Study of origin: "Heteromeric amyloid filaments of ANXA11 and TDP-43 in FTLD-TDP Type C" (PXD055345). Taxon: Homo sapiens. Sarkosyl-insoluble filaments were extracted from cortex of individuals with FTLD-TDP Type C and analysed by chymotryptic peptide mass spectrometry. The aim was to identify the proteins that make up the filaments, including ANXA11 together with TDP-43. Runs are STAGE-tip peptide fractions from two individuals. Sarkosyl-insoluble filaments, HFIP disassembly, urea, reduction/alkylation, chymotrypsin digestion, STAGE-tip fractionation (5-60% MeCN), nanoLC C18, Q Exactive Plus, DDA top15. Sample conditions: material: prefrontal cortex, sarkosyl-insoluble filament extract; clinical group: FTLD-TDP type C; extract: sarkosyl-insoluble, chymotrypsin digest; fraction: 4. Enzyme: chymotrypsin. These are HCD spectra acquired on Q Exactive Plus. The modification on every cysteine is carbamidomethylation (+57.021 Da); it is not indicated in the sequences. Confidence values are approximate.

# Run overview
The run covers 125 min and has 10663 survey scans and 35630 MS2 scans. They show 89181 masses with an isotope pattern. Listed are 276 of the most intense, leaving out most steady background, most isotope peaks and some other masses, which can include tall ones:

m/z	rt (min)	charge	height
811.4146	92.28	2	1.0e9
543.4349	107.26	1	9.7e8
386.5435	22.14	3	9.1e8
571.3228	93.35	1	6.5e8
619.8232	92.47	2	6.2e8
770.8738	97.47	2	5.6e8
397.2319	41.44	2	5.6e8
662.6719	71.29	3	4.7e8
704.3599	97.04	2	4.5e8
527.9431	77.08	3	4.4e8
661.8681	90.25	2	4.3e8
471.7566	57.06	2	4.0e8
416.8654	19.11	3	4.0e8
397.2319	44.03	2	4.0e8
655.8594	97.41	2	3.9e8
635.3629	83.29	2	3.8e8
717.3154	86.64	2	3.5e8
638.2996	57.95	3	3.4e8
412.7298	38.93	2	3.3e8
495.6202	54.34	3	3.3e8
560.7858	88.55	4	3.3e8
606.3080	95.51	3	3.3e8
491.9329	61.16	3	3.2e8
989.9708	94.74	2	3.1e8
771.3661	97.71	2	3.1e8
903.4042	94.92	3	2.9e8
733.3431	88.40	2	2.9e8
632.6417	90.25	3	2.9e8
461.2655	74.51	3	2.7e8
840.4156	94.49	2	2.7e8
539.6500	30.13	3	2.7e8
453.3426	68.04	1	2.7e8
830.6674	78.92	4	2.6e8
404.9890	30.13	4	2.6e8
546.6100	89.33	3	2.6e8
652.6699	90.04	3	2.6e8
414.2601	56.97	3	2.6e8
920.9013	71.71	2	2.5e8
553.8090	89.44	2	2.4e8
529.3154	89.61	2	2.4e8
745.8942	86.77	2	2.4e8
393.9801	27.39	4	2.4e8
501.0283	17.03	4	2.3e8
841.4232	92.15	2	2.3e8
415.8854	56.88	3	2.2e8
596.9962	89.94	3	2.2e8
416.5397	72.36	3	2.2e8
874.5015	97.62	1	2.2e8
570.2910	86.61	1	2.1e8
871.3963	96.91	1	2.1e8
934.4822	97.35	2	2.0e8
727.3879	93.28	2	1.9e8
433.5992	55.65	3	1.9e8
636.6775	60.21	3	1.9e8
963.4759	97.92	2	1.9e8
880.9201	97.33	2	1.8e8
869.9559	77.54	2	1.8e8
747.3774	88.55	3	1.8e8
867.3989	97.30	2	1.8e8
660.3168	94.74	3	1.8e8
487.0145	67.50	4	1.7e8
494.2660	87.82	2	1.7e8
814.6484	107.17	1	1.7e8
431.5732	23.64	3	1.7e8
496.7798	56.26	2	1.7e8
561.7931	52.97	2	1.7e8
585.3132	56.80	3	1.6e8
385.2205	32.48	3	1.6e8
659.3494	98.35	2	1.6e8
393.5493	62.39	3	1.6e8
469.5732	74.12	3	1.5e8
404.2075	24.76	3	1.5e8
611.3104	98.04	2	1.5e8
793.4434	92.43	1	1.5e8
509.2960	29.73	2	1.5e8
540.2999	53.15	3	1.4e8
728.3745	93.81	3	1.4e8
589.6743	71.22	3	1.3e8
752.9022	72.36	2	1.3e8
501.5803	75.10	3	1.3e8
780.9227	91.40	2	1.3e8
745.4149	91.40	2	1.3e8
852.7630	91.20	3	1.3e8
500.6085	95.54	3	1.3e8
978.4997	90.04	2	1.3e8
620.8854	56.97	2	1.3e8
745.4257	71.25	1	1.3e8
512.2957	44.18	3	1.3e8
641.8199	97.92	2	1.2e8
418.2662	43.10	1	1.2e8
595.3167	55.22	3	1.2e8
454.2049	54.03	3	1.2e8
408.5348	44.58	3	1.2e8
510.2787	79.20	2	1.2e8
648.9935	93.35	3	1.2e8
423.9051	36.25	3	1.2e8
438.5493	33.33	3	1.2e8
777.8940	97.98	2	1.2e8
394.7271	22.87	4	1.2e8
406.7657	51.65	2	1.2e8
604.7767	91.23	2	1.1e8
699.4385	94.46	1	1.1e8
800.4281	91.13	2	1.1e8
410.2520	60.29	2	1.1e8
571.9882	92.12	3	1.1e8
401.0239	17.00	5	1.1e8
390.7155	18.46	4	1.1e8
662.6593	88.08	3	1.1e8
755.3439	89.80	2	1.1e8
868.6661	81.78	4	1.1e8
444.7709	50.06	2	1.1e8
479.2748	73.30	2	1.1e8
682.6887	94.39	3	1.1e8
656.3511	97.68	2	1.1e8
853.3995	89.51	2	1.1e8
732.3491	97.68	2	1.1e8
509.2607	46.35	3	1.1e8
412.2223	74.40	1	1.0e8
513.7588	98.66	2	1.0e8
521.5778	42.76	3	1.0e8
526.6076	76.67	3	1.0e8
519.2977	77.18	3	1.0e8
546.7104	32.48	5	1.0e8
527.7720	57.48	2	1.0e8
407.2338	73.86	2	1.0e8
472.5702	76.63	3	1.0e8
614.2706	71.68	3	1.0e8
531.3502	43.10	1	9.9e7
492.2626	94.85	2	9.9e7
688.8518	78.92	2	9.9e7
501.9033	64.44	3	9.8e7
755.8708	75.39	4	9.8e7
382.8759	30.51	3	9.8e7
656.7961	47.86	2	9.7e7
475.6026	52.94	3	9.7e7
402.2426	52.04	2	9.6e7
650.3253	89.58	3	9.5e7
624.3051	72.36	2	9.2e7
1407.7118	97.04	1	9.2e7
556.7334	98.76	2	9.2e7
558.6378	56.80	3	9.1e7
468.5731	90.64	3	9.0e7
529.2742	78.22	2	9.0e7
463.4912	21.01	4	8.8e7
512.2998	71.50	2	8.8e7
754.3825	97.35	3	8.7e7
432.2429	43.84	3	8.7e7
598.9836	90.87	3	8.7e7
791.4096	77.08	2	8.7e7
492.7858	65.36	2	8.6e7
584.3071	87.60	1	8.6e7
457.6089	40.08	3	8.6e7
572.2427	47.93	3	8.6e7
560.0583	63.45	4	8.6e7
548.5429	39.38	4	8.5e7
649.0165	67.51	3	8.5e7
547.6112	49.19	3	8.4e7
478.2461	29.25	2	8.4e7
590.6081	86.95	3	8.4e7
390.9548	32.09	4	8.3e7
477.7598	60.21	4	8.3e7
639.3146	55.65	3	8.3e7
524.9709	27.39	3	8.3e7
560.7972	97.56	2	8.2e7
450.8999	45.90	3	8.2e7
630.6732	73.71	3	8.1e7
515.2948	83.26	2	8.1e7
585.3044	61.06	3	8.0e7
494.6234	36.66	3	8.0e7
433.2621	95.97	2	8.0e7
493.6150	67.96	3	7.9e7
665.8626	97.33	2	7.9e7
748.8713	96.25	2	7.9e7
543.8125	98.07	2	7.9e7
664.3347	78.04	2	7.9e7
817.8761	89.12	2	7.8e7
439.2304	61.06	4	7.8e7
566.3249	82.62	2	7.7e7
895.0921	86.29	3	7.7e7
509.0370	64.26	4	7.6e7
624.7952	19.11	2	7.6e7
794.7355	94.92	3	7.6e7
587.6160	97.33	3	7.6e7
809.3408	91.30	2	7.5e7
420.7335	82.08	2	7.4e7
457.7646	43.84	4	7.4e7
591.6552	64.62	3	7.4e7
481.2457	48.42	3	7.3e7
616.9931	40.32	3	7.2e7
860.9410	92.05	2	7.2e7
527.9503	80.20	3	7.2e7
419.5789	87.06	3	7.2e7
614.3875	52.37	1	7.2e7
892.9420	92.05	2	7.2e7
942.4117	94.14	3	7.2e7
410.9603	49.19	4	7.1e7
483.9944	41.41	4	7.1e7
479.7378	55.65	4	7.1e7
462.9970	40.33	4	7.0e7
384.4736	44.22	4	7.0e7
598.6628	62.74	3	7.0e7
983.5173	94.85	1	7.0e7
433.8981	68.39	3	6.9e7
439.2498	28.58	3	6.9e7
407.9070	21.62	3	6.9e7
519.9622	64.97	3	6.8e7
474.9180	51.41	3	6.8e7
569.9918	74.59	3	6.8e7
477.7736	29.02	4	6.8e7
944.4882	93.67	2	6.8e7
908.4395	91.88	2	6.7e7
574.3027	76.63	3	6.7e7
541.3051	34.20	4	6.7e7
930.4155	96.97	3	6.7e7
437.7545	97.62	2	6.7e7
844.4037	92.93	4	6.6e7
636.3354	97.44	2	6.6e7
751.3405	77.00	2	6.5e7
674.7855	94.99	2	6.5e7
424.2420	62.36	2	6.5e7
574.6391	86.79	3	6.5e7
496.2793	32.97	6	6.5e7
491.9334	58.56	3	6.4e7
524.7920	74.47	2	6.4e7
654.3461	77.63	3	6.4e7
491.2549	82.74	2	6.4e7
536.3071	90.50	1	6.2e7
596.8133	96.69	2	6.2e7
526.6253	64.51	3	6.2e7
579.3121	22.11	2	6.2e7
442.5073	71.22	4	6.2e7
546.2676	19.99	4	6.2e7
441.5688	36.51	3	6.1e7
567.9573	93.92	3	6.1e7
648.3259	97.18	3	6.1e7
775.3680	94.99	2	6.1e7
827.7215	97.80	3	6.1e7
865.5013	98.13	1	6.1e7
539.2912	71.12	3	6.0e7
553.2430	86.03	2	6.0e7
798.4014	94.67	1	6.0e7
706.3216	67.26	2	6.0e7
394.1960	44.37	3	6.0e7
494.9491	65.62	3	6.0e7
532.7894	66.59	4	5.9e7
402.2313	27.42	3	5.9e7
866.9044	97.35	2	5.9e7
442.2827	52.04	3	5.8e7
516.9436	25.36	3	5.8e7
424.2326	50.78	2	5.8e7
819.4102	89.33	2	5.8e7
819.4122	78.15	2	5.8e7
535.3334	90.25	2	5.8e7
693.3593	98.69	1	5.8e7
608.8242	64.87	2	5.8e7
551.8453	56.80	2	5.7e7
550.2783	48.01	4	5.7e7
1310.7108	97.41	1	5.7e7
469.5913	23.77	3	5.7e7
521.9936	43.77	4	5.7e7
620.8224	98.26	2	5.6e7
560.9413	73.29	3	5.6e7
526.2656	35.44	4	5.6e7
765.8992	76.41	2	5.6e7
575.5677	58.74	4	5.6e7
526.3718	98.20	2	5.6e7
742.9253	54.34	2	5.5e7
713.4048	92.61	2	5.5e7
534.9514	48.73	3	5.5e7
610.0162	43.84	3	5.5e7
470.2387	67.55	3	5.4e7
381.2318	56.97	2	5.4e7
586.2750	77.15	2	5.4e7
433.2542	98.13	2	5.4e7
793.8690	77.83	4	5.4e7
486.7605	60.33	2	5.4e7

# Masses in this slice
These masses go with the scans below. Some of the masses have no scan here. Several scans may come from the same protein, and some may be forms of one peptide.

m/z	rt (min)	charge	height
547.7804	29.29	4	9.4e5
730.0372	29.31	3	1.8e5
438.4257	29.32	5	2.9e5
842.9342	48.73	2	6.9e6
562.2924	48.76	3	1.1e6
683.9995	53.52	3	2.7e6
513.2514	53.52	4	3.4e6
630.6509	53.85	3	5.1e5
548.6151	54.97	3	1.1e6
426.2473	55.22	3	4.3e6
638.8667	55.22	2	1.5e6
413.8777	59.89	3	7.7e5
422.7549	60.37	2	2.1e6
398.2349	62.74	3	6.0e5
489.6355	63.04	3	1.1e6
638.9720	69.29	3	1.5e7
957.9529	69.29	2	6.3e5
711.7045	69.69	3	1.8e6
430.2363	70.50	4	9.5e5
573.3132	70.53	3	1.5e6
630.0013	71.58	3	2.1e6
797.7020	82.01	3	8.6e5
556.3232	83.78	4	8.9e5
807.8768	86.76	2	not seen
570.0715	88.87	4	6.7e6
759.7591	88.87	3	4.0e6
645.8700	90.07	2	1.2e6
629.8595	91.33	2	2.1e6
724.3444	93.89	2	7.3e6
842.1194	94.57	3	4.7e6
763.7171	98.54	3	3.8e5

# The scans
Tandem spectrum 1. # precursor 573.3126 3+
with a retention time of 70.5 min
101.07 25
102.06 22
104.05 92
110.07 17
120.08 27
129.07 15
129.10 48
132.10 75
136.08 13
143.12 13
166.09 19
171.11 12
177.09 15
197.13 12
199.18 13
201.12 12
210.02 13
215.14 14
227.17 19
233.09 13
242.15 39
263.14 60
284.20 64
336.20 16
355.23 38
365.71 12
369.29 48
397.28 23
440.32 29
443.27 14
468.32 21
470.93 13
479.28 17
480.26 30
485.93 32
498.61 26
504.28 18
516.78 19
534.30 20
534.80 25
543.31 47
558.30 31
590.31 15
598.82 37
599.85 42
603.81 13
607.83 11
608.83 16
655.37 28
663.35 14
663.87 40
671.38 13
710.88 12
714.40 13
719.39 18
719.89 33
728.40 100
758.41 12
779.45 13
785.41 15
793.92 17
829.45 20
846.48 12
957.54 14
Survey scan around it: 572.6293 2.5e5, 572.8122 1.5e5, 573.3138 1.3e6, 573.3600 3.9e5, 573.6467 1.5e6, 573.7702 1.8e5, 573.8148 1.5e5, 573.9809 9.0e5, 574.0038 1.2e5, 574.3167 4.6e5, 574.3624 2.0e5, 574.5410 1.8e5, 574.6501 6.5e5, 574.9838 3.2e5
Annotation:
- 132.10: y1 +L
- 263.14: y2 +M
- 443.27: b4
- 558.30: b5 +D
- 671.38: b6 +L
- 336.20: b6++
- 758.41: b7 +S
- 829.45: b8 +A
- 957.54: b9 +K
- 479.28: b9++
- 543.31: b10++ +Q
- 599.85: b11++ +L
- 663.87: b12++ +Q
- 728.40: b13++ +E
- 793.92: b14++ +M
- 534.30: b10-H2O++
- 534.80: b10-NH3++
- 655.37: b12-NH3++
- 719.39: b13-H2O++
- 719.89: b13-NH3++
- 201.12: int(LS)
- 242.15: int(QL)
- 101.07: immonium Q
- 102.06: immonium E
- 104.05: immonium M
Assignment: RGTKDLSAKQLQEML (0.99)

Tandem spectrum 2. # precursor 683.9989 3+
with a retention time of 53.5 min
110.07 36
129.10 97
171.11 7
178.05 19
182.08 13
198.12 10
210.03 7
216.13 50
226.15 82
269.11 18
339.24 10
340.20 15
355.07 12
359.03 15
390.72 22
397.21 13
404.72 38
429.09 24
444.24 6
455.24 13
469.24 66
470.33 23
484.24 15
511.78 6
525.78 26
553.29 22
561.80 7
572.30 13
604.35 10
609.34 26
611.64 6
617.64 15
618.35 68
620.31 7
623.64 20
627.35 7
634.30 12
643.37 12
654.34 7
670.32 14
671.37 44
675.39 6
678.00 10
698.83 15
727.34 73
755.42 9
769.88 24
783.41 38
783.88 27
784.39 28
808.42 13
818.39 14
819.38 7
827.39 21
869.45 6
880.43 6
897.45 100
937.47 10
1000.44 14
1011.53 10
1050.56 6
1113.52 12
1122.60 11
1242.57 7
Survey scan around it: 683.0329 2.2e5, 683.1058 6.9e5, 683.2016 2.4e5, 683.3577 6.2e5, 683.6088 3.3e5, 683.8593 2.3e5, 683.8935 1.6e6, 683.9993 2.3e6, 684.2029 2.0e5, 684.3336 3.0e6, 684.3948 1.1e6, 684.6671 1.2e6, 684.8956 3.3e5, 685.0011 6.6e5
Annotation:
- 182.08: y1 +Y
- 269.11: y2 +S
- 397.21: y3 +K
- 484.24: y4 +S
- 654.34: y6 +GI
- 1000.44: y9 +GCE
- 1113.52: y10 +L
- 1242.57: y11 +E
- 444.24: b4
- 572.30: b5 +Q
- 671.37: b6 +V
- 808.42: b7 +H
- 404.72: b7++
- 937.47: b8 +E
- 469.24: b8++
- 525.78: b9++ +L
- 634.30: b11++ +GC
- 698.83: b12++ +E
- 727.34: b13++ +G
- 783.88: b14++ +I
- 827.39: b15++ +S
- 818.39: b15-H2O++
- 643.37: a6
- 678.00: precursor-H2O+++
- 110.07: immonium H
Assignment: GRMVQVHELGCEGISKSY (0.99)

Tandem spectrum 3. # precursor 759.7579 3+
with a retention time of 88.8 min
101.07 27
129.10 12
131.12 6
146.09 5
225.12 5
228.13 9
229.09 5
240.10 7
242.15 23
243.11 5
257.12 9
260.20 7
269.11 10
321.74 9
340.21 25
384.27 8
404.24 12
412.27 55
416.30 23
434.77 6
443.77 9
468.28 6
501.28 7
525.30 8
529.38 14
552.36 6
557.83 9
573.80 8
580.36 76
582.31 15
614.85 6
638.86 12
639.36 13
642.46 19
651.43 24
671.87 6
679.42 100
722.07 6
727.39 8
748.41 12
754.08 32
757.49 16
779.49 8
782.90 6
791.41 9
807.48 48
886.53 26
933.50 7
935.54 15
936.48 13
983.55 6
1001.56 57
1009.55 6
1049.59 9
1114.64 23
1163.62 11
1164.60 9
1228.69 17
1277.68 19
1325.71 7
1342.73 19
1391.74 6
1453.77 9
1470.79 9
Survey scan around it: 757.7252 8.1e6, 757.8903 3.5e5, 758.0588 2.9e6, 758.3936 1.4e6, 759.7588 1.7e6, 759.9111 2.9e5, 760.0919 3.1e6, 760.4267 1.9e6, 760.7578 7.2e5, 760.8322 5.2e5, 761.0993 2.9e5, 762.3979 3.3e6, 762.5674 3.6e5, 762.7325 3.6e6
Annotation:
- 260.20: y2 +KL
- 416.30: y3 +R
- 529.38: y4 +I
- 642.46: y5 +L
- 321.74: y5++
- 757.49: y6 +D
- 886.53: y7 +E
- 443.77: y7++
- 1001.56: y8 +D
- 501.28: y8++
- 1114.64: y9 +L
- 557.83: y9++
- 1228.69: y10 +N
- 614.85: y10++
- 1342.73: y11 +N
- 671.87: y11++
- 1470.79: y12 +Q
- 933.50: y16++
- 412.27: b4
- 580.36: b6 +PA
- 679.42: b7 +V
- 340.21: b7++
- 807.48: b8 +Q
- 404.24: b8++
- 935.54: b9 +Q
- 468.28: b9++
- 1049.59: b10 +N
- 525.30: b10++
- 1163.62: b11 +N
- 582.31: b11++
- 638.86: b12++ +L
- 1391.74: b13 +D
- 1009.55: b18++
- 434.77: y7-H2O++
- 983.55: y8-H2O
- 1325.71: y11-NH3
- 1453.77: y12-NH3
- 727.39: y12-NH3++
- 791.41: y13-NH3++
- 573.80: b11-NH3++
- 384.27: a4
- 552.36: a6
- 651.43: a7
- 779.49: a8
- 754.08: precursor-NH3+++
- 229.09: int(NN)
- 243.11: int(QN)
- 257.12: int(QQ)
- 101.07: immonium Q
- 639.36: b12++ 13C
Assignment: ARALPAVQQNNLDEDLIRKL (0.99)

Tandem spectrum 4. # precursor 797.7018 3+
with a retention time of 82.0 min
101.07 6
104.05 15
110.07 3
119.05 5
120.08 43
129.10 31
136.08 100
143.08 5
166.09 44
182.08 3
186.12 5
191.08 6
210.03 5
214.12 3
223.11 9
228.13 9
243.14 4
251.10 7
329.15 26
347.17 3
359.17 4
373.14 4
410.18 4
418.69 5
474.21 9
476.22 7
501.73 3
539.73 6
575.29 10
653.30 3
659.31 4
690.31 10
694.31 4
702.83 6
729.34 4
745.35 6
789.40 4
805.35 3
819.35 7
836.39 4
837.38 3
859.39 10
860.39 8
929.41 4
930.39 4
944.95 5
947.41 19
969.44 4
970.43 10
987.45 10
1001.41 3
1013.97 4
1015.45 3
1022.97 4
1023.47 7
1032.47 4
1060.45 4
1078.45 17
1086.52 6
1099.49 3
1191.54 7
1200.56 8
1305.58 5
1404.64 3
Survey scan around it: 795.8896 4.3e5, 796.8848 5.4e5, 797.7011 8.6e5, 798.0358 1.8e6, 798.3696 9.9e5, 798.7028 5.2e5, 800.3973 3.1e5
Annotation:
- 166.09: y1 +F
- 329.15: y2 +Y
- 745.35: y6
- 859.39: y7 +N
- 987.45: y8 +Q
- 1086.52: y9 +V
- 1200.56: y10 +N
- 1022.97: y17++
- 347.17: b3 +SMK
- 476.22: b4 +E
- 575.29: b5 +V
- 690.31: b6 +D
- 819.35: b7 +E
- 410.18: b7++
- 947.41: b8 +Q
- 474.21: b8++
- 1078.45: b9 +M
- 539.73: b9++
- 1191.54: b10 +L
- 1305.58: b11 +N
- 653.30: b11++
- 1404.64: b12 +V
- 702.83: b12++
- 944.95: b16++
- 969.44: y8-H2O
- 970.43: y8-NH3
- 1013.97: y17-H2O++
- 929.41: b8-H2O
- 930.39: b8-NH3
- 1060.45: b9-H2O
- 694.31: b12-NH3++
- 1023.47: b18-NH3++
- 191.08: a2
- 186.12: int(NV-CO)
- 214.12: int(NV)
- 223.11: int(SY-CO)
- 228.13: int(LN)
- 243.14: int(NK)
- 251.10: int(SY)
- 359.17: int(MLN)
- 373.14: int(DEQ)
- 101.07: immonium Q
- 104.05: immonium M
- 120.08: immonium F
- 136.08: immonium Y
Assignment: SMKEVDEQMLNVQNKNSSYF (0.99)

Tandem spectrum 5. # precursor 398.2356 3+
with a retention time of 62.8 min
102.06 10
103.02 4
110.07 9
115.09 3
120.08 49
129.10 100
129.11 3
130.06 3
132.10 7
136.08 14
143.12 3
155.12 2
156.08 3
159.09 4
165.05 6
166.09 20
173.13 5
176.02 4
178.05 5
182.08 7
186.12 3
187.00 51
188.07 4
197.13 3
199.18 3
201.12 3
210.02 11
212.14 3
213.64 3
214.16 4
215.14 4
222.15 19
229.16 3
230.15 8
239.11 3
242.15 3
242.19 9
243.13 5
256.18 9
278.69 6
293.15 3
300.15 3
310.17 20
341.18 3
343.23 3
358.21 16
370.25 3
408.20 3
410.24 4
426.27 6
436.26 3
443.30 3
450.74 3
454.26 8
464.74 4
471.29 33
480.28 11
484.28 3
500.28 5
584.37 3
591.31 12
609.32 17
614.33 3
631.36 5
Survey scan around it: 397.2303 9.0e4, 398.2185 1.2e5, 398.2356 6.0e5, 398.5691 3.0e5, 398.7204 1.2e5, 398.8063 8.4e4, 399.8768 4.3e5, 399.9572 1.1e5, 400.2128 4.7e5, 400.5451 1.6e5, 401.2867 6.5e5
Annotation:
- 182.08: y1 +Y
- 310.17: y2 +K
- 480.28: y4 +GL
- 609.32: y5 +E
- 230.15: b2 +TK
- 358.21: b3 +Q
- 471.29: b4 +I
- 584.37: b5 +L
- 293.15: y2-NH3
- 591.31: y5-H2O
- 212.14: b2-H2O
- 341.18: b3-NH3
- 454.26: b4-NH3
- 443.30: a4
- 300.15: int(LEG)
- 102.06: immonium E
- 136.08: immonium Y
Assignment: TKQILEGLKY (0.99)

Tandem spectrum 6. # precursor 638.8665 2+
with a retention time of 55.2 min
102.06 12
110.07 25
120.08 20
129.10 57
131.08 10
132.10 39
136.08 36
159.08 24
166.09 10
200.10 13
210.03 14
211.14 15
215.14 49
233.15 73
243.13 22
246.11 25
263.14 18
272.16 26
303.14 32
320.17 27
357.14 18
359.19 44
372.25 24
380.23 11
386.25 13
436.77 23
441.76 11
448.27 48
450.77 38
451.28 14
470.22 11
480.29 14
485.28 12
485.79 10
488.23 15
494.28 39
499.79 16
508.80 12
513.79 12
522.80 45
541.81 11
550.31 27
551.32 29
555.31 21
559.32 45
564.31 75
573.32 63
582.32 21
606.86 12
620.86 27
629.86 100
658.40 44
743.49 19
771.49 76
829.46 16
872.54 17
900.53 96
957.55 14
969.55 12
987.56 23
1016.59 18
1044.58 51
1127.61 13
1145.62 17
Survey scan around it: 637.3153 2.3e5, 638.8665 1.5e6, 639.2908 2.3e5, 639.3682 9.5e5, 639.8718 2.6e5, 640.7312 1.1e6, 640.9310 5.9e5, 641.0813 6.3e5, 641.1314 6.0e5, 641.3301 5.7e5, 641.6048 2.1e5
Annotation:
- 132.10: y1 +L
- 233.15: y2 +T
- 829.46: y8
- 320.17: b2 +YR
- 448.27: b3 +K
- 658.40: b5 +PL
- 771.49: b6 +L
- 386.25: b6++
- 900.53: b7 +E
- 450.77: b7++
- 987.56: b8 +S
- 494.28: b8++
- 1044.58: b9 +G
- 522.80: b9++
- 1145.62: b10 +T
- 573.32: b10++
- 215.14: y2-H2O
- 272.16: y3-H2O
- 359.19: y4-H2O
- 488.23: y5-H2O
- 303.14: b2-NH3
- 441.76: b7-H2O++
- 969.55: b8-H2O
- 485.28: b8-H2O++
- 513.79: b9-H2O++
- 1127.61: b10-H2O
- 564.31: b10-H2O++
- 743.49: a6
- 1016.59: a9
- 629.86: precursor-H2O++
- 131.08: int(GT-CO)
- 159.08: int(GT)
- 211.14: int(PL)
- 243.13: int(LE)
- 246.11: int(SGT)
- 102.06: immonium E
- 136.08: immonium Y
Assignment: YRKPLLESGTL (0.99)

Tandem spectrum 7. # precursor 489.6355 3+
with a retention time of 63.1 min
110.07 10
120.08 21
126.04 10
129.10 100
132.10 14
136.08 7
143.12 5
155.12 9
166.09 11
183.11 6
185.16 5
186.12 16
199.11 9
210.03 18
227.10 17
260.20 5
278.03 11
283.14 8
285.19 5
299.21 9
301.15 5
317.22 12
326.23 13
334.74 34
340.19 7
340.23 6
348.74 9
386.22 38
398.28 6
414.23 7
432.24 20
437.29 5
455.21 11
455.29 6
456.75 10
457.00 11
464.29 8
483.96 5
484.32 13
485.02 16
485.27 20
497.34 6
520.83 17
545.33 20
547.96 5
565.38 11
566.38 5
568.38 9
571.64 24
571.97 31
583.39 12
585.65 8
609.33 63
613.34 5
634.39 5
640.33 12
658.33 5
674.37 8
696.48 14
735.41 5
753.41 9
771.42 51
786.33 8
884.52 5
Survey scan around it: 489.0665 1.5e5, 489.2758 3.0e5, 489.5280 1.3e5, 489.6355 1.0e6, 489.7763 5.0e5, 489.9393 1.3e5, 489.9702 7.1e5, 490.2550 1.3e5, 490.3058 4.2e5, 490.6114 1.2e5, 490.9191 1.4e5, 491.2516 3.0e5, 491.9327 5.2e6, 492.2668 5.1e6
Annotation:
- 132.10: y1 +L
- 674.37: y6
- 771.42: y7 +P
- 386.22: y7++
- 129.10: b2++ +KK
- 299.21: b5++ +LLN
- 696.48: b6 +V
- 348.74: b6++
- 753.41: y7-H2O
- 340.23: b6-NH3++
- 483.96: precursor-NH3+++
- 640.33: int(PKGLED)
Assignment: KKLLNVPKGLEDL (0.30); else KKLLNVKPGLEDL (0.15)
The peaks leave doubt about the order of one residue pair.

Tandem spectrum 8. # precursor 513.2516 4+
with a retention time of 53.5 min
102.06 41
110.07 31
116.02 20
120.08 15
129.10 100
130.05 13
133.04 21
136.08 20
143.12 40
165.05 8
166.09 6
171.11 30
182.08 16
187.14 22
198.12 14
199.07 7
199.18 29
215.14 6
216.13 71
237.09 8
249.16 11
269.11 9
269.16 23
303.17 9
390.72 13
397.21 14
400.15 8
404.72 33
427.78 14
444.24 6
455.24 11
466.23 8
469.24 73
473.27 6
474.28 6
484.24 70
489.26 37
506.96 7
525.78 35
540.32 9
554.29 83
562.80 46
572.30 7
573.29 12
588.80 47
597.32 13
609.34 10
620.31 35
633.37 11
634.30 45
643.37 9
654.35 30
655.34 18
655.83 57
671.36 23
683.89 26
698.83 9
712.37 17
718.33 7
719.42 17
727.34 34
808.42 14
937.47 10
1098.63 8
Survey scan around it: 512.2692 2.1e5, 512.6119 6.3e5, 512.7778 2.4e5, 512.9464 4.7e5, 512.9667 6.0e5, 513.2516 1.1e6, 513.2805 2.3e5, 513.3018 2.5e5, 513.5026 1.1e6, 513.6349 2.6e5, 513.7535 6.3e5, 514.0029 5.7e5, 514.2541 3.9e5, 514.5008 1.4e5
The same neutral mass as scan 2, at another charge and at about the same time. Recurring here: scan 2's b11++, b12++, b13++, y1, y2, y3, y4 and y6.
Annotation:
- 182.08: y1 +Y
- 269.11: y2 +S
- 397.21: y3 +K
- 484.24: y4 +S
- 597.32: y5 +I
- 654.35: y6 +G
- 444.24: b4
- 572.30: b5 +Q
- 671.36: b6 +V
- 808.42: b7 +H
- 404.72: b7++
- 937.47: b8 +E
- 469.24: b8++
- 525.78: b9++ +L
- 554.29: b10++ +G
- 634.30: b11++ +C
- 698.83: b12++ +E
- 727.34: b13++ +G
- 466.23: y4-H2O
- 718.33: b13-H2O++
- 643.37: a6
- 303.17: int(SKS)
- 102.06: immonium E
- 110.07: immonium H
- 133.04: immonium C(cam)
- 136.08: immonium Y
Assignment: GRMVQVHELGCEGISKSY (0.99)

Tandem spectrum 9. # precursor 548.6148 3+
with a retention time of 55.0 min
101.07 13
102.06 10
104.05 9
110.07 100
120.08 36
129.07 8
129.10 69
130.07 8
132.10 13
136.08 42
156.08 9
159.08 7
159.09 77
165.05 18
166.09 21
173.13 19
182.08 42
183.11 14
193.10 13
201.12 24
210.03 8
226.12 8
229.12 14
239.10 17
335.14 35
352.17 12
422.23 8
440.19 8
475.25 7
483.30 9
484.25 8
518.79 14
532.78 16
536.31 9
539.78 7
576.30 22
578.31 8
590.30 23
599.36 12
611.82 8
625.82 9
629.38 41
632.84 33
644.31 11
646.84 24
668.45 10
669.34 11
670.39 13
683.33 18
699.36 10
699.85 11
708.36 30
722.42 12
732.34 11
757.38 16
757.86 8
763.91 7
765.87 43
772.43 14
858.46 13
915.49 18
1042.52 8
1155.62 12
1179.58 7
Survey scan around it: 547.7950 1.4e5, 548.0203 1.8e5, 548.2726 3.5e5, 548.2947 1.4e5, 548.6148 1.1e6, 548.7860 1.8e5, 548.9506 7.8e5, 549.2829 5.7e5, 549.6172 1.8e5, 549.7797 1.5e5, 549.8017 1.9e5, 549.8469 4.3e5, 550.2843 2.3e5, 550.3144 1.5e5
Annotation:
- 166.09: y1 +F
- 352.17: y2 +W
- 644.31: y10++
- 708.36: y11++ +K
- 765.87: y12++ +D
- 229.12: b2 +ID
- 1155.62: b10
- 578.31: b10++
- 646.84: b11++ +H
- 699.36: y11-H2O++
- 699.85: y11-NH3++
- 201.12: a2
- 101.07: immonium Q
- 102.06: immonium E
- 110.07: immonium H
- 120.08: immonium F
- 159.09: immonium W
Assignment: IDKARVETQNHWF (0.99)

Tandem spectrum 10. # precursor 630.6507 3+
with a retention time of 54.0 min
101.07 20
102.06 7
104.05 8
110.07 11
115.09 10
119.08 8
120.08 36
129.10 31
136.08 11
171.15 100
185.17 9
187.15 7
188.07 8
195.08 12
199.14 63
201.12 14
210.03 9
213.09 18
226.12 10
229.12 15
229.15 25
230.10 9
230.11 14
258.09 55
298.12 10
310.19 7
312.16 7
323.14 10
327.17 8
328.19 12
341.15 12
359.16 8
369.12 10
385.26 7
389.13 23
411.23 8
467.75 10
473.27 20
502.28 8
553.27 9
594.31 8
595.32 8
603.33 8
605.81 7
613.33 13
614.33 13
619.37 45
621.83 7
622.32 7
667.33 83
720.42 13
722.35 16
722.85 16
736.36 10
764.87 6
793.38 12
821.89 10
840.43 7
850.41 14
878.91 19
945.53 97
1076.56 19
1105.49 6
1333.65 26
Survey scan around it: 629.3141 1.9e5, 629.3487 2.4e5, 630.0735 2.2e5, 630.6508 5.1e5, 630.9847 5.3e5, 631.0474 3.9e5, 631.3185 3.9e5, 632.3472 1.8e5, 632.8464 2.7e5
Annotation:
- 229.15: y2 +PL
- 385.26: y3 +R
- 619.37: y5 +PH
- 310.19: y5++
- 720.42: y6 +T
- 945.53: y8 +PQ
- 473.27: y8++
- 1076.56: y9 +M
- 1333.65: y11 +PC
- 667.33: y11++
- 199.14: b2 +VV
- 328.19: b3 +E
- 722.35: y12-H2O++
- 722.85: y12-NH3++
- 411.23: b4-H2O
- 171.15: a2
- 201.12: int(VE-CO)
- 226.12: int(QP)
- 229.12: int(VE)
- 230.10: int(PC-CO)
- 230.11: int(TQ)
- 258.09: int(PC)
- 327.17: int(TQP)
- 341.15: int(ETQ-H2O)
- 359.16: int(ETQ)
- 389.13: int(PCM)
- 101.07: immonium Q
- 102.06: immonium E
- 104.05: immonium M
- 110.07: immonium H
Assignment: VVETQPCMPQTPHRPL (0.99)

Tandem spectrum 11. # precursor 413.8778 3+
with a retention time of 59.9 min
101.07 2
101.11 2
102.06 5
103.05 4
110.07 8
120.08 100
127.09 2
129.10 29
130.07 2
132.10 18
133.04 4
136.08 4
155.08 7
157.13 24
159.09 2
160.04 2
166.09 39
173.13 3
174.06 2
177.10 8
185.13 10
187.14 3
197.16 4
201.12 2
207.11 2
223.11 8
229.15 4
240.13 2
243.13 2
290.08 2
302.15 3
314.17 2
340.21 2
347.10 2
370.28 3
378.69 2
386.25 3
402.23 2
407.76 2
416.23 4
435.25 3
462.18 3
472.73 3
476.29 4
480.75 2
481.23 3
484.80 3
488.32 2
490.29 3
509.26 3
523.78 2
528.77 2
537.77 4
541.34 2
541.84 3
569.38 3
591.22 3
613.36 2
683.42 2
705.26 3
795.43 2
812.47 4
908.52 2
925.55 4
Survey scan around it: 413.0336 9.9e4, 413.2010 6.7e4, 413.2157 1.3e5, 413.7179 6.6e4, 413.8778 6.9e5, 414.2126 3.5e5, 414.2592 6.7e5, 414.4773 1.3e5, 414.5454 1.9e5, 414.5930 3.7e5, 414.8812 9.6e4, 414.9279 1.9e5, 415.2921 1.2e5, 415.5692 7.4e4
Annotation:
- 166.09: y1 +F
- 223.11: y2 +G
- 129.10: b2++ +KK
- 370.28: b3 +I
- 416.23: b7++
- 480.75: b8++ +E
- 509.26: b9++ +G
- 537.77: b10++ +G
- 528.77: b10-H2O++
- 101.11: a1
- 127.09: int(PG-CO)
- 155.08: int(PG)
- 290.08: int(CE)
- 302.15: int(PGF)
- 347.10: int(CEG)
- 462.18: int(PGFC)
- 591.22: int(PGFCE)
- 102.06: immonium E
- 120.08: immonium F
- 133.04: immonium C(cam)
Assignment: KKIPGFCEGGF (0.99)

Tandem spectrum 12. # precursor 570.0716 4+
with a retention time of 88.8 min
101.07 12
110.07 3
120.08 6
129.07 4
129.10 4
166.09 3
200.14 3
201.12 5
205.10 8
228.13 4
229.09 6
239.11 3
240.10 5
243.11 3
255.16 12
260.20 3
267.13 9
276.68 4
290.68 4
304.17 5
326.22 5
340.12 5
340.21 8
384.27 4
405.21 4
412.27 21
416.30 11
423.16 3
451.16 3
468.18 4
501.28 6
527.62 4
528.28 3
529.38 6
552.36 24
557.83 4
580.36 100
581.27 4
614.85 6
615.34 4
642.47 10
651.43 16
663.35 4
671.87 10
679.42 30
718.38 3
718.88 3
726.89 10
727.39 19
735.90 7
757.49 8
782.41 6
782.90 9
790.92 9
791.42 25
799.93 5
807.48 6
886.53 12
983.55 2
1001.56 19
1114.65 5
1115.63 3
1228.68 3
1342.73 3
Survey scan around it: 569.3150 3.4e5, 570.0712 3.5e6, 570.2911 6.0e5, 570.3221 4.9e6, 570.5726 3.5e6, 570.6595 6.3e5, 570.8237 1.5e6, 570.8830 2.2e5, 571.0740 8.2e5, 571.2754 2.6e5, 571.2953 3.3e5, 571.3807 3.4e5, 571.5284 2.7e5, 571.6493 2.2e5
Same neutral mass as scan 3, at another charge and at about the same time. Recurring here: scan 3's y8, y8++, y9, y9++, y10, y10++, y11 and y11++.
Annotation:
- 260.20: y2 +KL
- 416.30: y3 +R
- 529.38: y4 +I
- 642.47: y5 +L
- 757.49: y6 +D
- 886.53: y7 +E
- 1001.56: y8 +D
- 501.28: y8++
- 1114.65: y9 +L
- 557.83: y9++
- 1228.68: y10 +N
- 614.85: y10++
- 1342.73: y11 +N
- 671.87: y11++
- 735.90: y12++ +Q
- 799.93: y13++ +Q
- 412.27: b4
- 255.16: b5++ +P
- 580.36: b6 +A
- 290.68: b6++
- 679.42: b7 +V
- 340.21: b7++
- 807.48: b8 +Q
- 200.14: y3-NH3++
- 983.55: y8-H2O
- 663.35: y11-NH3++
- 726.89: y12-H2O++
- 727.39: y12-NH3++
- 790.92: y13-H2O++
- 791.42: y13-NH3++
- 384.27: a4
- 552.36: a6
- 651.43: a7
- 228.13: int(VQ)
- 229.09: int(NN)
- 243.11: int(QN)
- 101.07: immonium Q
Assignment: ARALPAVQQNNLDEDLIRKL (0.99)

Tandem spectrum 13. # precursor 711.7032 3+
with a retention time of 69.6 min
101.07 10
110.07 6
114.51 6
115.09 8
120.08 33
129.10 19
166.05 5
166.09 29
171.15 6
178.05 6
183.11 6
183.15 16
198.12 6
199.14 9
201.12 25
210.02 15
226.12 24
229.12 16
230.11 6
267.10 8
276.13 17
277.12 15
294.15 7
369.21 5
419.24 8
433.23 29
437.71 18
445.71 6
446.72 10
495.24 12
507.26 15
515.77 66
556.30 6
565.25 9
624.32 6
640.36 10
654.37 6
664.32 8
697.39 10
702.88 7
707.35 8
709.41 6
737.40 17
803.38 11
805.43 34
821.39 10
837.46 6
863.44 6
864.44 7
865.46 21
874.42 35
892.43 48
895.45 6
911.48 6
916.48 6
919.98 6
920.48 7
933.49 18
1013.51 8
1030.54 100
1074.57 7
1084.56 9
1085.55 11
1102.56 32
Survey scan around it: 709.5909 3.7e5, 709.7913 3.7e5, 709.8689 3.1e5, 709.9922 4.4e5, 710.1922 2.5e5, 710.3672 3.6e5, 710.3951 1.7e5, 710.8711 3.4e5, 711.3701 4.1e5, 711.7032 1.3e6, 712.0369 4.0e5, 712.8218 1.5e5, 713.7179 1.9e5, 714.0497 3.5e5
Annotation:
- 166.09: y1 +F
- 294.15: y2 +Q
- 805.43: y8
- 933.49: y9 +Q
- 1030.54: y10 +P
- 515.77: y10++
- 229.12: b2 +EV
- 707.35: b6
- 821.39: b7 +N
- 892.43: b8 +A
- 446.72: b8++
- 495.24: b9++ +P
- 1102.56: b10 +I
- 863.44: b17++
- 919.98: b18++ +I
- 276.13: y2-H2O
- 277.12: y2-NH3
- 1013.51: y10-NH3
- 507.26: y10-NH3++
- 803.38: b7-H2O
- 874.42: b8-H2O
- 437.71: b8-H2O++
- 1084.56: b10-H2O
- 201.12: a2
- 1074.57: a10
- 171.15: int(VV-CO)
- 198.12: int(PQ-CO)
- 199.14: int(VV)
- 226.12: int(PQ)
- 101.07: immonium Q
- 110.07: immonium H
- 120.08: immonium F
- 920.48: b18++ 13C
Assignment: EVVNQHNAPIPQGGRGAIQF at M+1 (0.99)

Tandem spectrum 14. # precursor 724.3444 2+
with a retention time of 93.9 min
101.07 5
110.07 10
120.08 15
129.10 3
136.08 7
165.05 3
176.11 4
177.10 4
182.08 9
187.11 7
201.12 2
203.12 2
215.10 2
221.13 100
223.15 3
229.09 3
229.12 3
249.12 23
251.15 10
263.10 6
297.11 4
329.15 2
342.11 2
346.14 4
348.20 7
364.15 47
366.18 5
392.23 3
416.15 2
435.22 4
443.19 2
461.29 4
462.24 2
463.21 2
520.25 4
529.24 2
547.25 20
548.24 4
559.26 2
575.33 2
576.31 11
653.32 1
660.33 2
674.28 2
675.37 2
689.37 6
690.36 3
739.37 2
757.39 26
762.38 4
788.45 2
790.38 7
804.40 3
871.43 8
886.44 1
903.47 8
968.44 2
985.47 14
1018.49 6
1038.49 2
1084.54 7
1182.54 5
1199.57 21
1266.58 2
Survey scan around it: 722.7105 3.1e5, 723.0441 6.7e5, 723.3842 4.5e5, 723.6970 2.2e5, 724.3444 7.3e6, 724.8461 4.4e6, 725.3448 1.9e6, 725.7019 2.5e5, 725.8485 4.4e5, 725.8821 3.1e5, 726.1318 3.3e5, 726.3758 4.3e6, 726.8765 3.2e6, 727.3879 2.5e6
Annotation:
- 182.08: y1 +Y
- 297.11: y2 +D
- 547.25: y4 +HL
- 660.33: y5 +L
- 757.39: y6 +P
- 871.43: y7 +N
- 985.47: y8 +N
- 1084.54: y9 +V
- 1199.57: y10 +D
- 249.12: b2 +TF
- 364.15: b3 +D
- 463.21: b4 +V
- 529.24: y4-H2O
- 739.37: y6-H2O
- 968.44: y8-NH3
- 1182.54: y10-NH3
- 346.14: b3-H2O
- 674.28: b6-NH3
- 221.13: a2
- 435.22: a4
- 187.11: int(DV-CO)
- 201.12: int(LD-CO)
- 215.10: int(DV)
- 223.15: int(LH-CO)
- 229.09: int(NN)
- 229.12: int(LD)
- 251.15: int(LH)
- 263.10: int(FD)
- 329.15: int(DVN)
- 348.20: int(PLH)
- 366.18: int(HLD)
- 443.19: int(DVNN)
- 461.29: int(PLHL)
- 110.07: immonium H
- 120.08: immonium F
- 136.08: immonium Y
Assignment: TFDVNNPLHLDY (0.99)

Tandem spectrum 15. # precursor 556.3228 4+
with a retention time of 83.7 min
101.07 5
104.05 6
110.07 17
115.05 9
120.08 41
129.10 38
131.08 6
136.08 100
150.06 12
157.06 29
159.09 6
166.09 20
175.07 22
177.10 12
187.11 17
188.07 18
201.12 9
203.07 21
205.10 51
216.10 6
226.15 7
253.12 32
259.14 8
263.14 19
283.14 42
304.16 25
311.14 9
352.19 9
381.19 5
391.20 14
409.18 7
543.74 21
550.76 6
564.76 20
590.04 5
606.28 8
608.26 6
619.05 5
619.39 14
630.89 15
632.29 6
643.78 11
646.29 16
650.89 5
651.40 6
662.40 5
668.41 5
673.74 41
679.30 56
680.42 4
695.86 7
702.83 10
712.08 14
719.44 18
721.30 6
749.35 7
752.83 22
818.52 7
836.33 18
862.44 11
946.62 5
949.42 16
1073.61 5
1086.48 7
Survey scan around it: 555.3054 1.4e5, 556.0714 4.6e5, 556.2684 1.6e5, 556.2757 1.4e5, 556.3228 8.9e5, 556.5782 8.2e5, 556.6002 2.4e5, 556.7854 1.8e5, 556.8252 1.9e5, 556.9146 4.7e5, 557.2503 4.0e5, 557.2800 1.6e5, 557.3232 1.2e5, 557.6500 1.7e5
Annotation:
- 166.09: y1 +F
- 253.12: y2 +S
- 719.44: y6
- 818.52: y7 +V
- 946.62: y8 +K
- 630.89: y11++ +SQV
- 680.42: y12++ +V
- 619.39: y17+++
- 673.74: y18+++ +Y
- 712.08: y19+++ +D
- 203.07: b2 +SD
- 749.35: b7
- 862.44: b8 +I
- 175.07: a2
- 101.07: immonium Q
- 120.08: immonium F
- 136.08: immonium Y
Assignment: SDYIRGGIVSQVKVPKKISF at M+1 (0.99)

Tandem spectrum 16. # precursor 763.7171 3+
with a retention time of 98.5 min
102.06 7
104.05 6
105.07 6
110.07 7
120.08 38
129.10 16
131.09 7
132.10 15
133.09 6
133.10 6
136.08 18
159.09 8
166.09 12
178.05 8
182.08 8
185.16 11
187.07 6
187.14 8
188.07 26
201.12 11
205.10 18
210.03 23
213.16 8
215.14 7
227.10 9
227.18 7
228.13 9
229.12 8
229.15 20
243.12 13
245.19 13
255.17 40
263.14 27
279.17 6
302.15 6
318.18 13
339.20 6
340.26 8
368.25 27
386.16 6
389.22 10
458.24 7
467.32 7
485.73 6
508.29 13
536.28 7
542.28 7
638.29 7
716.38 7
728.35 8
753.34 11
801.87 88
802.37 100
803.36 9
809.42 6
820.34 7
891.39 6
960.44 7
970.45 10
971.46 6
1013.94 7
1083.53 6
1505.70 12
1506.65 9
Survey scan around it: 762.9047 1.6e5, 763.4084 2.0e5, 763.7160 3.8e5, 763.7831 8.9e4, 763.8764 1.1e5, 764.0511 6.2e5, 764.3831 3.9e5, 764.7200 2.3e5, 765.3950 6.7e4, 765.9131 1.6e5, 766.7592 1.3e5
Annotation:
- 132.10: y1 +L
- 245.19: y2 +I
- 187.07: b2 +AD
- 386.16: b4 +AQ
- 728.35: b7 +TQI
- 970.45: b9 +QN
- 1083.53: b10 +I
- 227.18: y2-H2O
- 960.44: y9-NH3
- 102.06: immonium E
- 120.08: immonium F
Assignment: ADAQTQIQNIAASFDQEAAAIL (0.90)

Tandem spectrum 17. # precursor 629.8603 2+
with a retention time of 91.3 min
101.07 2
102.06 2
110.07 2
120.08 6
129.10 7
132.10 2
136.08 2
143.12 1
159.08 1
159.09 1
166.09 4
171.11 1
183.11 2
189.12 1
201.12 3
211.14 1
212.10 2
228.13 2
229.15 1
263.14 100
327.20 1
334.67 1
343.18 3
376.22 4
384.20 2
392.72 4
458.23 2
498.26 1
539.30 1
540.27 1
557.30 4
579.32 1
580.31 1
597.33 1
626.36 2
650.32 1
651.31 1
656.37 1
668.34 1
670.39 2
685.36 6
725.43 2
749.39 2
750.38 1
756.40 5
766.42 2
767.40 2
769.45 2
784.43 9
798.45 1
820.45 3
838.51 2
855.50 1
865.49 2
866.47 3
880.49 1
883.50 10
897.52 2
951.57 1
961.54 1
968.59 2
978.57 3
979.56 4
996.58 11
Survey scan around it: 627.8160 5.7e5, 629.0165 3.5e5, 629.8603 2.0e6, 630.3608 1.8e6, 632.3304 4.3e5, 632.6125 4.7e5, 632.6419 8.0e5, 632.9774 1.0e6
Annotation:
- 166.09: y1 +F
- 263.14: y2 +P
- 376.22: y3 +I
- 159.08: b2 +GT
- 458.23: b5 +KGN
- 557.30: b6 +V
- 685.36: b7 +Q
- 343.18: b7++
- 784.43: b8 +V
- 392.72: b8++
- 883.50: b9 +V
- 996.58: b10 +I
- 539.30: b6-H2O
- 540.27: b6-NH3
- 668.34: b7-NH3
- 334.67: b7-NH3++
- 766.42: b8-H2O
- 767.40: b8-NH3
- 384.20: b8-NH3++
- 865.49: b9-H2O
- 866.47: b9-NH3
- 978.57: b10-H2O
- 979.56: b10-NH3
- 855.50: a9
- 968.59: a10
- 211.14: int(IP)
- 228.13: int(VQ)
- 327.20: int(VQV)
- 101.07: immonium Q
- 120.08: immonium F
Assignment: GTKGNVQVVIPF (0.99)

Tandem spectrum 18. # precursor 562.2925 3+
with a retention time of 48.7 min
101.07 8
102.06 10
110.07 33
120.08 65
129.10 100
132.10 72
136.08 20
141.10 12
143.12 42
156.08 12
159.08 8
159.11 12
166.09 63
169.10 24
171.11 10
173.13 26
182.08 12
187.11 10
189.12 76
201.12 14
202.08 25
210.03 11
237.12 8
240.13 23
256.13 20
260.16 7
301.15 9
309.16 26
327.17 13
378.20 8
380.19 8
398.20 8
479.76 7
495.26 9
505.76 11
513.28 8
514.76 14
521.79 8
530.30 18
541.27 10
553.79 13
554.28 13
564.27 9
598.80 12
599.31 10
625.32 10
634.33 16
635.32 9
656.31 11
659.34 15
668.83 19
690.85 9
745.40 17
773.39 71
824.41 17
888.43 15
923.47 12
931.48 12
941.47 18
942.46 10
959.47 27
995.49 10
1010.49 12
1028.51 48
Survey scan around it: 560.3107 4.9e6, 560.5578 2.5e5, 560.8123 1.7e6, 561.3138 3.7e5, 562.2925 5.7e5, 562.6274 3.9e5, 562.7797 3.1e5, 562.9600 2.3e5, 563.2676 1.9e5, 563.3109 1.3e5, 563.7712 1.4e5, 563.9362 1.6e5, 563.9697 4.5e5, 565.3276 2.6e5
Annotation:
- 132.10: y1 +L
- 189.12: y2 +G
- 260.16: y3 +A
- 187.11: b2 +SV
- 773.39: b8
- 941.47: b10 +PA
- 1028.51: b11 +S
- 514.76: b11++
- 598.80: b13++ +PA
- 634.33: b14++ +A
- 171.11: y2-H2O
- 169.10: b2-H2O
- 378.20: b8-H2O++
- 923.47: b10-H2O
- 1010.49: b11-H2O
- 505.76: b11-H2O++
- 554.28: b12-H2O++
- 625.32: b14-H2O++
- 668.83: b15-H2O++
- 159.11: a2
- 745.40: a8
- 240.13: int(APA)
- 256.13: int(SAP)
- 301.15: int(AASA)
- 327.17: int(SAPA)
- 398.20: int(PAASA)
- 495.26: int(PASPAA)
- 101.07: immonium Q
Assignment: SVGRQSSAPASPAASAAGL (0.99)

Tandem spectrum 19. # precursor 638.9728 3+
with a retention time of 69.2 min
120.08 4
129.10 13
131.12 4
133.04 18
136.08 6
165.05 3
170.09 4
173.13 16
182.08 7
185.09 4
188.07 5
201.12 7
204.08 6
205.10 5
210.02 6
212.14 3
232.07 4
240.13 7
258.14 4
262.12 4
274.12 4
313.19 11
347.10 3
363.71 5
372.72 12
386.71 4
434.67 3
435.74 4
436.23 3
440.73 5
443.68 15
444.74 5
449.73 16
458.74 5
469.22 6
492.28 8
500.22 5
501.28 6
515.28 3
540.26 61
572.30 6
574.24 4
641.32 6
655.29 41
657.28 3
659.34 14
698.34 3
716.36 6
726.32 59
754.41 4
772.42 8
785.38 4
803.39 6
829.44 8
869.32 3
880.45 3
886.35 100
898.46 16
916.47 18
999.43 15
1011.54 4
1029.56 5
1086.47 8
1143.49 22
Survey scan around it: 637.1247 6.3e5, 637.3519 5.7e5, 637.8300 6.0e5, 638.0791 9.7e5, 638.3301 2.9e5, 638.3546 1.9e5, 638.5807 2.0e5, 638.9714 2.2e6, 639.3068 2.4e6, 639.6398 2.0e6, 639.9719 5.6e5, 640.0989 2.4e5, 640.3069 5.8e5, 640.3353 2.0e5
Annotation:
- 182.08: y1 +Y
- 469.22: y3 +RM
- 540.26: y4 +A
- 655.29: y5 +D
- 726.32: y6 +A
- 886.35: y7 +C
- 443.68: y7++
- 999.43: y8 +L
- 500.22: y8++
- 1086.47: y9 +S
- 1143.49: y10 +G
- 185.09: b2 +PS
- 313.19: b3 +K
- 572.30: b6 +TSA
- 659.34: b7 +S
- 772.42: b8 +I
- 386.71: b8++
- 829.44: b9 +G
- 916.47: b10 +S
- 458.74: b10++
- 1029.56: b11 +L
- 515.28: b11++
- 262.12: y4-NH3++
- 869.32: y7-NH3
- 434.67: y7-H2O++
- 641.32: b7-H2O
- 754.41: b8-H2O
- 898.46: b10-H2O
- 449.73: b10-H2O++
- 1011.54: b11-H2O
- 173.13: int(SI-CO)
- 201.12: int(SI)
- 204.08: int(CA-CO)
- 232.07: int(CA)
- 240.13: int(SIG-H2O)
- 258.14: int(SIG)
- 274.12: int(LC)
- 347.10: int(CAD)
- 133.04: immonium C(cam)
- 136.08: immonium Y
Assignment: PSKTSASIGSLCADARMY (0.90)

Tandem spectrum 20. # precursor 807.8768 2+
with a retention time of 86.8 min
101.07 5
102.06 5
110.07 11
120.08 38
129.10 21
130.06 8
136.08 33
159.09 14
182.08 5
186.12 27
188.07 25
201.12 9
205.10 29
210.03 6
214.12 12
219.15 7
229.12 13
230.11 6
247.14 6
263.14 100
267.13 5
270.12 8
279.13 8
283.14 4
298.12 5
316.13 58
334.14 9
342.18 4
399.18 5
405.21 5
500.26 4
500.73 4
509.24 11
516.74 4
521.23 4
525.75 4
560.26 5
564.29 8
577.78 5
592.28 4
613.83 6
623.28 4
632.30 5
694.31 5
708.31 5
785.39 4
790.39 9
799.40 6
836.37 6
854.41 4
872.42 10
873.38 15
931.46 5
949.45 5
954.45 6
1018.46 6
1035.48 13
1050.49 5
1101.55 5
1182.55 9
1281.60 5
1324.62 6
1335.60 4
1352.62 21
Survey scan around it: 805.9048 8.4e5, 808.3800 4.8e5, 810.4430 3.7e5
Annotation:
- 263.14: y2 +PF
- 399.18: b3 +HNF
- 708.31: b6 +PPD
- 836.37: b7 +Q
- 949.45: b8 +L
- 1050.49: b9 +T
- 525.75: b9++
- 1281.60: b12 +SSG
- 1352.62: b13 +A
- 931.46: b8-H2O
- 516.74: b9-H2O++
- 560.26: b10-H2O++
- 632.30: b12-H2O++
- 1335.60: b13-NH3
- 1324.62: a13
- 101.07: immonium Q
- 110.07: immonium H
- 120.08: immonium F
Assignment: HNFPPDQLTSSGAPF (0.95)
Likely co-fragmented peptide: NVQNKNSSYFVEW [z=2] - y1 205.10, b2 214.12, y2 334.14, b3 342.18, b7 785.39, b8 872.42, b9 1035.48, b10 1182.55

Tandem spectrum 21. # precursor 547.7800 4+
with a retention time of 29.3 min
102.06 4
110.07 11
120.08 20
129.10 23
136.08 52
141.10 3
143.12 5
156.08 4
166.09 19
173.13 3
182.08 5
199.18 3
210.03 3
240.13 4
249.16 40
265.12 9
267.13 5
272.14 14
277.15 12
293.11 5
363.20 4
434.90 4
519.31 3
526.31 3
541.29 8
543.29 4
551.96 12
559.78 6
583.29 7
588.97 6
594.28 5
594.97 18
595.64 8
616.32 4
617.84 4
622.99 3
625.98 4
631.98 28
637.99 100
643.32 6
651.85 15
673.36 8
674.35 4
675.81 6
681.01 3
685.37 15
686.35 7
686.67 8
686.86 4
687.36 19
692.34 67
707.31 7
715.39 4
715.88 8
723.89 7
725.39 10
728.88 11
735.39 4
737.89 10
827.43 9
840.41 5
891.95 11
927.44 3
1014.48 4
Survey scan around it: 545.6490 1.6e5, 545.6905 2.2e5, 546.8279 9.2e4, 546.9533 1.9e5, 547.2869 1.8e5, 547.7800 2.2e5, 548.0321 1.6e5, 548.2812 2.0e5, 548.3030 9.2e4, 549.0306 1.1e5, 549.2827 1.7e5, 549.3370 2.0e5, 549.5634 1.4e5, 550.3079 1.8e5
Annotation:
- 166.09: y1 +F
- 267.13: y2 +T
- 725.39: y6
- 363.20: y6++
- 840.41: y7 +D
- 927.44: y8 +S
- 1014.48: y9 +S
- 827.43: y15++
- 551.96: y15+++
- 891.95: y16++ +E
- 594.97: y16+++
- 637.99: y17+++ +E
- 692.34: y18+++ +Y
- 277.15: b2 +LY
- 249.16: a2
- 265.12: int(YE-CO)
- 293.11: int(YE)
- 102.06: immonium E
- 120.08: immonium F
- 136.08: immonium Y
Assignment: LYEEGVRKAQSSDSSKRTF (0.99)

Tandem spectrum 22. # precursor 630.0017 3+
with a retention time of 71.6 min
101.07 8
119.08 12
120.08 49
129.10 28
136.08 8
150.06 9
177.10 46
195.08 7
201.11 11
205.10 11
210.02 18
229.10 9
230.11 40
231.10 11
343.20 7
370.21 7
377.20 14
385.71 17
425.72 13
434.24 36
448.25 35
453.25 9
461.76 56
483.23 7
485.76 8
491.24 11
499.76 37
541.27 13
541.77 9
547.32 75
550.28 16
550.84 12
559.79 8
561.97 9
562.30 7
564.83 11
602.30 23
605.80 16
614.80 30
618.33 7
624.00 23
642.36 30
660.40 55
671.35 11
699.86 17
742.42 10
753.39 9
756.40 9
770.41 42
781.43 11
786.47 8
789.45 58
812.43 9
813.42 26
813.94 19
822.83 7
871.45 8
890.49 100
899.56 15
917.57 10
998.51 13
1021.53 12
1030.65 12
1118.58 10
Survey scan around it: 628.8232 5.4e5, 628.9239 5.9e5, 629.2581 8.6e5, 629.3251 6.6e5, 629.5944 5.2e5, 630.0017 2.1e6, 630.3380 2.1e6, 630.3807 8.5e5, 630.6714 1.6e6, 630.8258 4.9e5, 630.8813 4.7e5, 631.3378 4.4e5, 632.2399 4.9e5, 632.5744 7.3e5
Annotation:
- 448.25: y4
- 547.32: y5 +V
- 660.40: y6 +I
- 789.45: y7 +E
- 890.49: y8 +T
- 1021.53: y9 +M
- 1118.58: y10 +P
- 559.79: y10++
- 642.36: b5
- 770.41: b6 +Q
- 385.71: b6++
- 434.24: b7++ +P
- 998.51: b8 +M
- 499.76: b8++
- 550.28: b9++ +T
- 614.80: b10++ +E
- 671.35: b11++ +I
- 871.45: y15-H2O++
- 753.39: b6-NH3
- 377.20: b6-NH3++
- 425.72: b7-NH3++
- 491.24: b8-NH3++
- 541.27: b9-H2O++
- 541.77: b9-NH3++
- 605.80: b10-H2O++
- 742.42: a6
- 624.00: precursor-H2O+++
- 201.11: int(PM-CO)
- 229.10: int(PM)
- 231.10: int(TE)
- 101.07: immonium Q
Assignment: KERLDQPMTEIVSRVS (0.99)

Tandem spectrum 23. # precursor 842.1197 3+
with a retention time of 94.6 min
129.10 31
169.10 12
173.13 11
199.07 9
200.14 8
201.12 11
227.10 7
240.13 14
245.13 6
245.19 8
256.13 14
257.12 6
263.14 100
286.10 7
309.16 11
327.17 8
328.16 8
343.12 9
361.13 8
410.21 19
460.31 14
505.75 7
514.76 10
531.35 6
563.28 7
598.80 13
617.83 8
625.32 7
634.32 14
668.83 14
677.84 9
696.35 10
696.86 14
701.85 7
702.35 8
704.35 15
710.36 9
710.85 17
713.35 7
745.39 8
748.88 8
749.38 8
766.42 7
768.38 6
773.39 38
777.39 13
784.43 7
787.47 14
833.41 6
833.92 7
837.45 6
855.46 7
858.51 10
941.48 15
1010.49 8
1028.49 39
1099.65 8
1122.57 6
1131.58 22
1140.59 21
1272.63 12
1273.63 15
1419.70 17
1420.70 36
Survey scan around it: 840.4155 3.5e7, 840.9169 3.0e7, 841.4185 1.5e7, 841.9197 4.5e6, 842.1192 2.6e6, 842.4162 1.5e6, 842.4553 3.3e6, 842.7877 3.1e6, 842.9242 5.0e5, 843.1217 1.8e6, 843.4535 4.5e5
Relative to scan 18, this peptide measures about 839.48 Da heavier. Shared peaks include that scan's b8, b10, b11++, b13++ and b14++. Moved by the same mass: scan 18's y3 to 1099.65 (y12 here).
Annotation:
- 245.19: y2 +LL
- 460.31: y4 +KS
- 531.35: y5 +A
- 787.47: y8 +GQA
- 858.51: y9 +A
- 1099.65: y12 +AGL
- 702.35: b7
- 773.39: b8 +A
- 941.48: b10 +PA
- 514.76: b11++ +S
- 563.28: b12++ +P
- 598.80: b13++ +A
- 634.32: b14++ +A
- 677.84: b15++ +S
- 713.35: b16++ +A
- 748.88: b17++ +A
- 777.39: b18++ +G
- 833.92: b19++ +L
- 1140.59: b26++
- 169.10: b2-H2O
- 1010.49: b11-H2O
- 505.75: b11-H2O++
- 625.32: b14-H2O++
- 668.83: b15-H2O++
- 704.35: b16-H2O++
- 768.38: b18-H2O++
- 1131.58: b26-H2O++
- 745.39: a8
- 173.13: int(SL-CO)
- 200.14: int(AK)
- 201.12: int(SL)
- 240.13: int(APA)
- 256.13: int(SAP)
- 257.12: int(AGQ)
- 327.17: int(SAPA)
- 328.16: int(AGQA)
- 749.38: b17++ 13C
Assignment: SVGRQSSAPASPAASAAGLAGQAAKSLL (0.99)

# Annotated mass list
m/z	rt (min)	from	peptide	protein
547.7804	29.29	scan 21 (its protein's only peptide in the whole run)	LYEEGVRKAQSSDSSKRTF	VPS51 (rests on one peptide)
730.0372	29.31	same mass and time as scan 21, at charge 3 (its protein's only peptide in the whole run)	LYEEGVRKAQSSDSSKRTF	VPS51 (rests on one peptide)
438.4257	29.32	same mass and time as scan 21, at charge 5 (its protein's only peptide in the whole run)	LYEEGVRKAQSSDSSKRTF	VPS51 (rests on one peptide)
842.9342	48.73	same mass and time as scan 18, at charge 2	SVGRQSSAPASPAASAAGL	CAMK2G (or a close relative)
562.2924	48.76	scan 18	SVGRQSSAPASPAASAAGL	CAMK2G (or a close relative)
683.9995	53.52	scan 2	GRMVQVHELGCEGISKSY	SEC23A
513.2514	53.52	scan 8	GRMVQVHELGCEGISKSY	SEC23A
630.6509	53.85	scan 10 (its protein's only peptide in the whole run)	VVETQPCMPQTPHRPL	STAT2 (rests on one peptide)
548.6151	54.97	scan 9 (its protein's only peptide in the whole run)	IDKARVETQNHWF	PSMA5 (rests on one peptide)
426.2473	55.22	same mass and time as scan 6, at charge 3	YRKPLLESGTL	UBA1
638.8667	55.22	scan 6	YRKPLLESGTL	UBA1
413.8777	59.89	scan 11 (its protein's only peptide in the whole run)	KKIPGFCEGGF	SERINC3 (rests on one peptide)
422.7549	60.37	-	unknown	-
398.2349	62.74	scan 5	TKQILEGLKY	MAP3K15 (or a close relative)
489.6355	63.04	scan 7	KKLLNVPKGLEDL (only a guess)	-
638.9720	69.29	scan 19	PSKTSASIGSLCADARMY	PLP1
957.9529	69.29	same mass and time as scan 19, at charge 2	PSKTSASIGSLCADARMY	PLP1
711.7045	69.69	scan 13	EVVNQHNAPIPQGGRGAIQF at M+1	SEC23A
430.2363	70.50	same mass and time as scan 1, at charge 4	RGTKDLSAKQLQEML	SEC23A
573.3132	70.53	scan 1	RGTKDLSAKQLQEML	SEC23A
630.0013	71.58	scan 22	KERLDQPMTEIVSRVS	UBA1
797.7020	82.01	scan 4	SMKEVDEQMLNVQNKNSSYF	TUBB4B (or a close relative)
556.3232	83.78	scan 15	SDYIRGGIVSQVKVPKKISF at M+1	UBA1
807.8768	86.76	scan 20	HNFPPDQLTSSGAPF	UBA1
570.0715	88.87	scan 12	ARALPAVQQNNLDEDLIRKL	UBA1
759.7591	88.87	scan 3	ARALPAVQQNNLDEDLIRKL	UBA1
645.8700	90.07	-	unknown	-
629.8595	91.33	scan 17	GTKGNVQVVIPF	UBA1
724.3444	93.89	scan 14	TFDVNNPLHLDY	UBA1
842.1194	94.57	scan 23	SVGRQSSAPASPAASAAGLAGQAAKSLL	CAMK2G (or a close relative)
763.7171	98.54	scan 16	ADAQTQIQNIAASFDQEAAAIL	SEC23A

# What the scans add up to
- Scans 1, 2, 8, 13 and 16: 4 peptides of Protein transport protein Sec23A (SEC23A, Q15436). These scans cover residues 170-187, 190-204, 462-481 and 504-525 of its 765 residues.
- Scans 3, 6, 12, 14, 15, 17, 20 and 22: 7 peptides of Ubiquitin-like modifier-activating enzyme 1 (UBA1, P22314). These scans cover residues 284-303, 367-386, 591-613, 727-741, 753-764 and 1008-1023 of its 1058 residues.
- Scans 18 and 23: 2 peptides of Isoform 5 of Calcium/calmodulin-dependent protein kinase type II subunit gamma (CAMK2G, Q13555-5). These scans cover residues 315-342 of its 527 residues. Each could also come from a close relative.